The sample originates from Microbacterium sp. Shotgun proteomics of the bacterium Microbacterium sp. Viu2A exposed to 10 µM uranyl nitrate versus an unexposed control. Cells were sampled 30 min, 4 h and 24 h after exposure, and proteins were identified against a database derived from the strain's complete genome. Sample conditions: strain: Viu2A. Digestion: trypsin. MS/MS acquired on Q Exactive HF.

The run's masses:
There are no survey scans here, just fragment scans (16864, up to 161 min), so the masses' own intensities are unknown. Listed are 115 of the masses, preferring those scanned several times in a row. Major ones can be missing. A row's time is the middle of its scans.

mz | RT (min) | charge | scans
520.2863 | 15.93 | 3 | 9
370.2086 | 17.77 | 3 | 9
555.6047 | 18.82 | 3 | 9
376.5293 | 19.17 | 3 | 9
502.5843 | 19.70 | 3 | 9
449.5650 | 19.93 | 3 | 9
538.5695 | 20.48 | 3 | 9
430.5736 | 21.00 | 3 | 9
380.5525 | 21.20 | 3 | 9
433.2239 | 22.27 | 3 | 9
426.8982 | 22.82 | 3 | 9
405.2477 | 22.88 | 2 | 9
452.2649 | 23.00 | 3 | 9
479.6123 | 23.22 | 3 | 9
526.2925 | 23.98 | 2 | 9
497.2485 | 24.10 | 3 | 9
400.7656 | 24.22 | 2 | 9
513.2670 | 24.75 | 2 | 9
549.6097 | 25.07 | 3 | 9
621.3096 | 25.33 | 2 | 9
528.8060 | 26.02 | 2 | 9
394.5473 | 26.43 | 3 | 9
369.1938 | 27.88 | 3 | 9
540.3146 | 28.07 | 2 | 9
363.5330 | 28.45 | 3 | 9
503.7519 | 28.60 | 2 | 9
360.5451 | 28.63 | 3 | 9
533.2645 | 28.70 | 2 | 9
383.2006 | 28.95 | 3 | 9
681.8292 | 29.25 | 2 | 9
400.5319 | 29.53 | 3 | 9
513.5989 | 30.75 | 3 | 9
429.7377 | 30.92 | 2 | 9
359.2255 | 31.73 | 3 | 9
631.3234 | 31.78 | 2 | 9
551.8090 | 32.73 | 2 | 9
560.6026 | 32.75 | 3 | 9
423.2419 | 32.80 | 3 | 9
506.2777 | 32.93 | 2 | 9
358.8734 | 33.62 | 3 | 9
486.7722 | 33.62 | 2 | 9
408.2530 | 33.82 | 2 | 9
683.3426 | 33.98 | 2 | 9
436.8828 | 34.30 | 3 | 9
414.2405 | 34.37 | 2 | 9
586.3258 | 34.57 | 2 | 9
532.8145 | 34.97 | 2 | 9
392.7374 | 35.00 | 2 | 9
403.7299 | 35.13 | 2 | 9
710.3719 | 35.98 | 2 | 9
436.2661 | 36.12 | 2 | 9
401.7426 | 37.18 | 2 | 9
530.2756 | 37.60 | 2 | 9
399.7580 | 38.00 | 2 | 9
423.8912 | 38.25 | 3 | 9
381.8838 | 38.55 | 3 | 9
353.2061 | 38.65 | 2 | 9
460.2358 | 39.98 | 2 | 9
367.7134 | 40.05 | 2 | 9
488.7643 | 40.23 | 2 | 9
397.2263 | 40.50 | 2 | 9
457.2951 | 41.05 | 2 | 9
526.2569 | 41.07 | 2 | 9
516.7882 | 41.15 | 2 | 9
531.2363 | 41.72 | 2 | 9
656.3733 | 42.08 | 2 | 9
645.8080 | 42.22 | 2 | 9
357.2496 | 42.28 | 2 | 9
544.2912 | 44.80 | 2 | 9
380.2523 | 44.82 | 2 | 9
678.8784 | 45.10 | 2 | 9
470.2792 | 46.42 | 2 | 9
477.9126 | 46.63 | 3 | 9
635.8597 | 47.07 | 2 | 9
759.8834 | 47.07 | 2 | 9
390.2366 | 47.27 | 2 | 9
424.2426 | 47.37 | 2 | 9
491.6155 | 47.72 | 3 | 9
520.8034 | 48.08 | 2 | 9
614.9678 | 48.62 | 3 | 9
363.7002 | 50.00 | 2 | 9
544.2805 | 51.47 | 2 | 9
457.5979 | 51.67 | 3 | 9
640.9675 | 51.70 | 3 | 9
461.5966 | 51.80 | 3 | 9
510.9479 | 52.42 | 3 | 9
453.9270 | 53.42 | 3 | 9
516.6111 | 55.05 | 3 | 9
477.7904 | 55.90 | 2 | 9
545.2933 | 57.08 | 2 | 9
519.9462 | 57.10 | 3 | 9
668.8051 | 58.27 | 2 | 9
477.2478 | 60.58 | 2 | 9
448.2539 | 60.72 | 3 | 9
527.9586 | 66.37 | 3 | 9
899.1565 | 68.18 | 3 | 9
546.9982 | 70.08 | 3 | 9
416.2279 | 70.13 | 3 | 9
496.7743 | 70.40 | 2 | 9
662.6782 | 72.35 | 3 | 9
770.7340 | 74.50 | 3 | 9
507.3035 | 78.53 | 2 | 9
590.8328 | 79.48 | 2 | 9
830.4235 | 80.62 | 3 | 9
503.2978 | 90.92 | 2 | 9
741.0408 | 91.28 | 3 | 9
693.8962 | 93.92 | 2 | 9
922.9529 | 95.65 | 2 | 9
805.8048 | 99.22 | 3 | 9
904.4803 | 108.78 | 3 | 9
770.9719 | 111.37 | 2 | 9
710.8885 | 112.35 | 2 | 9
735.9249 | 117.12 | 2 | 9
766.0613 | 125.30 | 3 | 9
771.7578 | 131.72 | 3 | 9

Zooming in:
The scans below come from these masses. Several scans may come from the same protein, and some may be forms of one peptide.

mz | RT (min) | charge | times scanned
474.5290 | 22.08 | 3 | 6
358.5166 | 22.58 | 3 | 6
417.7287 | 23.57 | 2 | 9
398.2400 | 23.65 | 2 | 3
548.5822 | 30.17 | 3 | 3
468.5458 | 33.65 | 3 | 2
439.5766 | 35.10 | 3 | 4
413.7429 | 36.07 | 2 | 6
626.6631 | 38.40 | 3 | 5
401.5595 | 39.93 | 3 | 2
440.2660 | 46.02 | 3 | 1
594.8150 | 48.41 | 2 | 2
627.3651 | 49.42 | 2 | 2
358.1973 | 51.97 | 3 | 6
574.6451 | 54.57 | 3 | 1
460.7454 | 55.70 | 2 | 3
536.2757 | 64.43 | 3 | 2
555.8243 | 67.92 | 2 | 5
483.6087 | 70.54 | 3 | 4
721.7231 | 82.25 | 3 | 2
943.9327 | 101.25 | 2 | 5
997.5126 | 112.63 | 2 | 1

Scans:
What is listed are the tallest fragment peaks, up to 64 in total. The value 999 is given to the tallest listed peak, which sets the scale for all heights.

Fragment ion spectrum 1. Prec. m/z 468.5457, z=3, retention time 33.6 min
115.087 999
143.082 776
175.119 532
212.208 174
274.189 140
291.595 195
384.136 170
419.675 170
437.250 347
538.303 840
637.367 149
Matched peaks: 115.087: a2, 143.082: b2, 175.119: y1
Proposed sequence: AAAPDAGAMESGAER - 0.60

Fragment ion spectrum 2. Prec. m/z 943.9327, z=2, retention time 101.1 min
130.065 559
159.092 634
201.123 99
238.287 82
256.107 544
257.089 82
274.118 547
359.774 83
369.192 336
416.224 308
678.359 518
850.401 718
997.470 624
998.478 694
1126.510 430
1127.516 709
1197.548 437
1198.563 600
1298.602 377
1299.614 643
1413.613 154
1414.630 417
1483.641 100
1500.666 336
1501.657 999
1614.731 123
Matched peaks: 159.092: Imm-W, 201.123: int(SI), 256.107: b2-H2O, 274.118: b2, 369.192: b3-H2O, 416.224: y4, 678.359: y6, 850.401: y8, 997.470: y9, 998.478: y9 13C, 1126.510: y10, 1197.548: y11, 1298.602: y12, 1413.613: y13, 1483.641: y14-NH3, 1500.666: y14
Proposed sequence: WSISDTAEFGDYVSGPR - 0.99

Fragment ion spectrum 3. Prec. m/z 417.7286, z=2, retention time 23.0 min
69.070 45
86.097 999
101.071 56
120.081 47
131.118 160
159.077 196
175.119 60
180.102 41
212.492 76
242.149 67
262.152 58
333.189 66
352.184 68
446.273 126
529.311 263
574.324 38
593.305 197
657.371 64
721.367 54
Matched peaks: 86.097: Imm-L/I, 101.071: Imm-Q, 159.077: int(AS), 175.119: y1, 242.149: b2, 262.152: y2, 333.189: y3, 352.184: y6-H2O(2+), 446.273: y4, 529.311: y5-CH4SO, 593.305: y5, 657.371: y6-CH4SO, 721.367: y6
Proposed sequence: IQM[+15.9949]LASR - 0.99

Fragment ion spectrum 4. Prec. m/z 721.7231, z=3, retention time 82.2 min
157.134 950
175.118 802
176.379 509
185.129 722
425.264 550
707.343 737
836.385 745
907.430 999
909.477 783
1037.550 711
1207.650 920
Matched peaks: 157.134: a2, 175.118: y1, 185.129: b2, 425.264: y3, 909.477: y7, 1037.550: y8, 1207.650: y10
Proposed sequence: IASGQSLADLGLQQENLHLR - 0.90

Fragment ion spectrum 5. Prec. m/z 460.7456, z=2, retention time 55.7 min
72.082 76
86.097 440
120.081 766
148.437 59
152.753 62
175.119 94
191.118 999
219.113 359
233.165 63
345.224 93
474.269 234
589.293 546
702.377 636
Matched peaks: 72.082: Imm-V, 86.097: Imm-L/I, 120.081: Imm-F, 175.119: y1, 191.118: a2, 219.113: b2, 345.224: y3, 474.269: y4, 589.293: y5, 702.377: y6
Proposed sequence: AFIDEVAR - 0.99

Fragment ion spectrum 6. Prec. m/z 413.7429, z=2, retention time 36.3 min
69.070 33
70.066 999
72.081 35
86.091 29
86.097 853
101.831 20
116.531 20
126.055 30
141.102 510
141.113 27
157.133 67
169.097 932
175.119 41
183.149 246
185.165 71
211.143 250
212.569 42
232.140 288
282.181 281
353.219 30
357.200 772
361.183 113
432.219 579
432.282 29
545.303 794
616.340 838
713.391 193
Matched peaks: 70.066: Imm-P, 86.097: Imm-L/I, 141.102: int(PA-CO), 169.097: int(PA), 175.119: y1, 183.149: a2, 211.143: b2, 232.140: y2, 282.181: b3, 353.219: int(PAIA), 357.200: y7(2+), 361.183: y3, 432.219: y4, 545.303: y5, 616.340: y6, 713.391: y7
Proposed sequence: IPAIAEGR - 0.99

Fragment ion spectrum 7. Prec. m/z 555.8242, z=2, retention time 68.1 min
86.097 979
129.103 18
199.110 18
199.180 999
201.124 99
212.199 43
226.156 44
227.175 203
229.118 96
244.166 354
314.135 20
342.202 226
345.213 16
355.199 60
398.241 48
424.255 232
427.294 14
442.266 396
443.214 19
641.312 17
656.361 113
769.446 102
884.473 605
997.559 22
Matched peaks: 86.097: Imm-L/I, 129.103: y1-H2O, 199.110: int(PT), 199.180: a2, 201.124: int(ID-CO), 226.156: y2-H2O, 227.175: b2, 229.118: int(ID), 244.166: y2, 314.135: int(DPT), 342.202: b3, 345.213: y3, 424.255: y4-H2O, 442.266: y4, 443.214: int(DIVD), 656.361: y6, 769.446: y7, 884.473: y8, 997.559: y9
Proposed sequence: LIDIVDPTPK - 0.99

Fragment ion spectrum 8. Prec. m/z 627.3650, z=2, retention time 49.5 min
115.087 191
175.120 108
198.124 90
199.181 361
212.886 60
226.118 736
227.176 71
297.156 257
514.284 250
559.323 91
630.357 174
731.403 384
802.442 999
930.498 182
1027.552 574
Matched peaks: 175.120: y1, 198.124: int(PQ-CO), 199.181: a2, 226.118: int(PQ), 227.176: b2, 297.156: int(PQA), 514.284: y10(2+), 559.323: y5, 630.357: y6, 731.403: y7, 802.442: y8, 930.498: y9, 1027.552: y10
Proposed sequence: IIPQATAGVVER - 0.99

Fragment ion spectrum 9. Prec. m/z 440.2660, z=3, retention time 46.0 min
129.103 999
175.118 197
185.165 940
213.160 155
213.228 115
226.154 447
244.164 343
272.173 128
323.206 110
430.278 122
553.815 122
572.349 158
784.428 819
Matched peaks: 175.118: y1, 185.165: a2, 213.160: b2, 226.154: int(PK), 323.206: int(PPK), 430.278: y4, 553.815: y11(2+), 572.349: y6, 784.428: y8
Proposed sequence: IVPPKPDAAAALR - 0.90

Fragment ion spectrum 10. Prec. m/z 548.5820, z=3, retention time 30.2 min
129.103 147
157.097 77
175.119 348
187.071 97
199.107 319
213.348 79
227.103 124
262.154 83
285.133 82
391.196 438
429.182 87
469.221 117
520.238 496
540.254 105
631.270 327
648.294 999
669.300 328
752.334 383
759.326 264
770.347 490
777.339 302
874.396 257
Matched peaks: 157.097: a2, 175.119: y1, 199.107: int(TP), 227.103: int(PE), 285.133: int(FH), 391.196: y3, 429.182: y7-NH3(2+), 469.221: b4, 520.238: y4, 540.254: b5, 631.270: y5-NH3, 648.294: y5, 669.300: b6, 752.334: b7-H2O, 759.326: y6-H2O, 770.347: b7, 777.339: y6, 874.396: y7
Proposed sequence: SPFHAETPEQESER - 0.99

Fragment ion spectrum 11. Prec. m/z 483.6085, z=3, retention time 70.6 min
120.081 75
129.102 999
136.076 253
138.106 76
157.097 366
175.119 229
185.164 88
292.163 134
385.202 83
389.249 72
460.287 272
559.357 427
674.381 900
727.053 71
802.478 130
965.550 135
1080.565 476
Matched peaks: 129.102: a2, 136.076: Imm-Y, 157.097: b2, 175.119: y1, 292.163: int(YK), 389.249: y3, 460.287: y4, 559.357: y5, 674.381: y6, 802.478: y7, 965.550: y8, 1080.565: y9
Proposed sequence: VGVIDYKDVATLR - 0.99

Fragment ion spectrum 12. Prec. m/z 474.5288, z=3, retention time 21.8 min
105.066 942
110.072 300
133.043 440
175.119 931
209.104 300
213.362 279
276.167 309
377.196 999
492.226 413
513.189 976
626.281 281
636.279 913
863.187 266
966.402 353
Matched peaks: 110.072: Imm-H, 133.043: Imm-C(cam), 175.119: y1, 209.104: int(AH), 377.196: y3, 492.226: y4, 513.189: b5, 626.281: b6, 636.279: y6, 966.402: y9
Proposed sequence: SC[+57.0215]AHGIC[+57.0215]GSDAMR - 0.99

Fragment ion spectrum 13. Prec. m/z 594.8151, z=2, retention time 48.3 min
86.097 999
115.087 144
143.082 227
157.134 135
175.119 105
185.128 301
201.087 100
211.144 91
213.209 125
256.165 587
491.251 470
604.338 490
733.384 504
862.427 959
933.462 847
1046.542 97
Matched peaks: 86.097: Imm-L/I, 115.087: a2, 143.082: b2, 157.134: int(AL-CO), 175.119: y1, 185.128: int(AL), 201.087: int(AE), 256.165: b3, 491.251: y4, 604.338: y5, 733.384: y6, 862.427: y7, 933.462: y8, 1046.542: y9
Proposed sequence: AALAEELSTQR - 0.99

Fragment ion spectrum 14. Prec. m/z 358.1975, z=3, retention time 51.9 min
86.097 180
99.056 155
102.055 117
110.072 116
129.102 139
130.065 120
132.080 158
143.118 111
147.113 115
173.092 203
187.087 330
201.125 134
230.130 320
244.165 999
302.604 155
Matched peaks: 86.097: Imm-L/I, 129.102: y1-H2O, 147.113: y1, 244.165: y2
Proposed sequence: KDAGAWSIPK - 0.60

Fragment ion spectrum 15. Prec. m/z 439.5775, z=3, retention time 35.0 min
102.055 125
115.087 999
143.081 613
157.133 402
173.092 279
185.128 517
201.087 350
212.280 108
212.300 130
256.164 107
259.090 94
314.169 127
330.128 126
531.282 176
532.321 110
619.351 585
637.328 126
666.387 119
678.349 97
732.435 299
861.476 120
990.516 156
Compared with scan 13, the neutral mass is about 128.10 Da heavier. Recurring here: that scan's b2 and b3. Moved by the same mass: that scan's y4 to 619.351 (y5 here), y5 to 732.435 (y6 here), y6 to 861.476 (y7 here), y7 to 990.516 (y8 here).
Matched peaks: 102.055: Imm-E, 115.087: a2, 143.081: b2, 157.133: int(AL-CO), 173.092: int(AE-CO), 185.128: int(AL), 201.087: int(AE), 256.164: b3, 259.090: int(EE), 314.169: int(LAE), 330.128: int(AEE), 531.282: y9(2+), 532.321: y4, 619.351: y5, 732.435: y6, 861.476: y7, 990.516: y8
Proposed sequence: AALAEELSTQRK - 0.99

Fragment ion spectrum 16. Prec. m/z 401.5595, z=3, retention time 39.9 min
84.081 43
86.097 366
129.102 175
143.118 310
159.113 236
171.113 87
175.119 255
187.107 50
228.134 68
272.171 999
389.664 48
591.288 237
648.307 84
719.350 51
Matched peaks: 86.097: Imm-L/I, 143.118: a2, 171.113: b2, 175.119: y1, 228.134: b3, 272.171: y2, 591.288: int(PLQHD)
Proposed sequence: VAGLPLQHDPR - 0.90

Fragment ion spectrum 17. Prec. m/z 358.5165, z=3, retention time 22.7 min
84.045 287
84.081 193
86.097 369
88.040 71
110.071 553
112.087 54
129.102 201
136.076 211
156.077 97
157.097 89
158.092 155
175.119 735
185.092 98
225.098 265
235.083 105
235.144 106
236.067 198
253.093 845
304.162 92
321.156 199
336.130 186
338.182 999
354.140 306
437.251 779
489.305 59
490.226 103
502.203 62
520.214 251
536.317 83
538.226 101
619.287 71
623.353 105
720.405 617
Matched peaks: 88.040: Imm-D, 110.071: Imm-H, 112.087: Imm-R-NH3, 136.076: Imm-Y, 157.097: int(PS-CO), 158.092: y1-NH3, 175.119: y1, 185.092: int(PS), 225.098: int(DH-CO), 253.093: int(DH), 321.156: y2-NH3, 336.130: b3-H2O, 338.182: y2, 354.140: b3, 437.251: y3, 520.214: b5-H2O, 536.317: y4, 538.226: b5, 619.287: b6-H2O, 623.353: y5, 720.405: y6
Proposed sequence: TDHPSVVYR - 0.99

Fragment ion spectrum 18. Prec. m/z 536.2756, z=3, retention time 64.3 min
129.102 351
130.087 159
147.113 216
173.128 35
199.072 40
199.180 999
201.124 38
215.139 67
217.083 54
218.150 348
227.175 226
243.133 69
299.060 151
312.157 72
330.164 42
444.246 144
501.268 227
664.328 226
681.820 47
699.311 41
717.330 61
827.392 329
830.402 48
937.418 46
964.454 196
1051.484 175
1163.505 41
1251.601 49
Matched peaks: 129.102: y1-H2O, 130.087: y1-NH3, 147.113: y1, 199.072: int(ES-H2O), 199.180: a2, 201.124: y2-NH3, 215.139: int(LE-CO), 217.083: int(ES), 218.150: y2, 227.175: b2, 243.133: int(LE), 330.164: y3-NH3, 444.246: y4, 501.268: y5, 664.328: y6, 681.820: y12-H2O(2+), 827.392: y7, 964.454: y8, 1051.484: y9, 1251.601: y11
Proposed sequence: ILESLSHYYGPEAK - 0.99

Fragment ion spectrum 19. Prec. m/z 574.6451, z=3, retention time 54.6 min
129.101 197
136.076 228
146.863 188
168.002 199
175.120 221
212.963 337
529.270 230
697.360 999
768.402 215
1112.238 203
Matched peaks: 175.120: y1, 529.270: y5, 697.360: y7, 768.402: y8
Proposed sequence: VLAGATEAAAVAPAPAGER - 0.60

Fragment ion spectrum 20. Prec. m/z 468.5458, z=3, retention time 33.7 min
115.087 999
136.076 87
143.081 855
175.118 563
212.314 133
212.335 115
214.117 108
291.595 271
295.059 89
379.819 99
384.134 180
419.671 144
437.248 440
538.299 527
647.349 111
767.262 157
Matched peaks: 115.087: a2, 143.081: b2, 175.118: y1, 214.117: b3
Proposed sequence: AAAPDAGAMESGAER - 0.60

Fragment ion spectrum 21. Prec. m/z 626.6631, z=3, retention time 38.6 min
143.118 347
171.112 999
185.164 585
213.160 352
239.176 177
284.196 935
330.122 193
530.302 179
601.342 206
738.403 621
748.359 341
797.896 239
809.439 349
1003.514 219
Matched peaks: 143.118: a2, 171.112: b2, 185.164: int(IV-CO), 213.160: int(IV), 284.196: b3, 530.302: y4, 601.342: y5, 738.403: y6, 748.359: y14(2+), 797.896: y15(2+), 809.439: y7, 1003.514: y9
Proposed sequence: VAIVGYGSQGHAHAQNLR - 0.90

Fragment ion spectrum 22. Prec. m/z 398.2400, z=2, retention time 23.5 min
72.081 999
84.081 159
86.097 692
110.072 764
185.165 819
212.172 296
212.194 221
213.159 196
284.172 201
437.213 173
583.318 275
Matched peaks: 72.081: Imm-V, 84.081: Imm-K-NH3, 86.097: Imm-L/I, 110.072: Imm-H, 185.165: a2, 213.159: b2, 284.172: y2, 437.213: int(DALH), 583.318: y5
Proposed sequence: VLDALHK - 0.90

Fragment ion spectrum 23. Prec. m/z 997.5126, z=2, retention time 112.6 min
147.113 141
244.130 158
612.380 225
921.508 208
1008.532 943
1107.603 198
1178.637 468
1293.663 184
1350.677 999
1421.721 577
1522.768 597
Matched peaks: 147.113: y1, 244.130: int(SGV), 921.508: y9, 1008.532: y10, 1107.603: y11, 1178.637: y12, 1293.663: y13, 1350.677: y14, 1421.721: y15, 1522.768: y16
Proposed sequence: LDSGVTAGDAVSGAFDSLLAK - 0.90

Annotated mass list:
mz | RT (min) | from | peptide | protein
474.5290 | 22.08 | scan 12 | SC[+57.0215]AHGIC[+57.0215]GSDAMR | Succinate dehydrogenase iron-sulfur subunit (A0ACD4B9V7)
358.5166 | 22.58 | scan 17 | TDHPSVVYR | raiA
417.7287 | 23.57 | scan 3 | IQM[+15.9949]LASR | raiA
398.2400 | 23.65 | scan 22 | VLDALHK | Succinate dehydrogenase iron-sulfur subunit (A0ACD4B9V7)
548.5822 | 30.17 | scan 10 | SPFHAETPEQESER | Aspartate aminotransferase family protein (A0AAD3X5C3)
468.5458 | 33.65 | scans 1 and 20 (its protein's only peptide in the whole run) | AAAPDAGAMESGAER (uncertain) | Uncharacterized protein (A0A4Y3QJH0), if the peptide is right (rests on one peptide)
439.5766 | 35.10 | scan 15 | AALAEELSTQRK | ftsE
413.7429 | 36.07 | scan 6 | IPAIAEGR | Iron-siderophore ABC transporter substrate-binding protein (A0AAJ6APB2)
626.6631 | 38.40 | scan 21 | VAIVGYGSQGHAHAQNLR | ilvC
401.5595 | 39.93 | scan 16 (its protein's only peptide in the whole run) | VAGLPLQHDPR | Histidine phosphatase family protein (A0A4Y4B5Z6) (rests on one peptide)
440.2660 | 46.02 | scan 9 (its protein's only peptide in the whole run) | IVPPKPDAAAALR | Beta-propeller fold lactonase family protein (A0AAJ6AQZ8) (rests on one peptide)
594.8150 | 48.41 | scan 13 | AALAEELSTQR | ftsE
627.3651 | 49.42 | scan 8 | IIPQATAGVVER | Paraslipin (A0A4Y4B724)
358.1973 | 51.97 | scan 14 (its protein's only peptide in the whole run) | KDAGAWSIPK (uncertain) | DNA mismatch repair protein MutT (A0A147F4H5), if the peptide is right (rests on one peptide)
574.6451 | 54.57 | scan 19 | VLAGATEAAAVAPAPAGER (uncertain) | dnaX, if the peptide is right
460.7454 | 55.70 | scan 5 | AFIDEVAR | Flagellar biosynthesis protein (A0AAD4A0D7)
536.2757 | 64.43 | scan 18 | ILESLSHYYGPEAK | FAD-dependent oxidoreductase (A0ACD4B479)
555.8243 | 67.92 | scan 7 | LIDIVDPTPK | rpsJ
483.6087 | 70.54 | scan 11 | VGVIDYKDVATLR | rpsR
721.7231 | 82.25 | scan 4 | IASGQSLADLGLQQENLHLR | Pyruvate carboxylase (A0AAD3X5Q4)
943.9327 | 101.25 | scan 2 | WSISDTAEFGDYVSGPR | ilvC
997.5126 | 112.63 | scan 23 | LDSGVTAGDAVSGAFDSLLAK | ATP-grasp domain-containing protein (A0A4Y4B6G9)

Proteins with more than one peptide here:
- Scans 2 and 21: 2 peptides of Ketol-acid reductoisomerase (ilvC, A0ACD4B1R5, Microbacterium maritypicum). These scans cover residues 21-38 and 250-266 of its 342 residues.
- Scans 3 and 17: 2 peptides of Ribosome hibernation promoting factor (raiA, A0AAD3X458, Microbacterium maritypicum). These scans cover residues 27-33 and 187-195 of its 218 residues.
- Scans 12 and 22: 2 peptides of Succinate dehydrogenase iron-sulfur subunit (NMQ05_06185, A0ACD4B9V7, Microbacterium maritypicum). These scans cover residues 53-59 and 73-85 of its 255 residues.
- Scans 13 and 15: 2 peptides of Cell division ATP-binding protein FtsE (ftsE, A0A4Y4B7T2, Microbacterium maritypicum). These scans cover residues 266-277 of its 364 residues.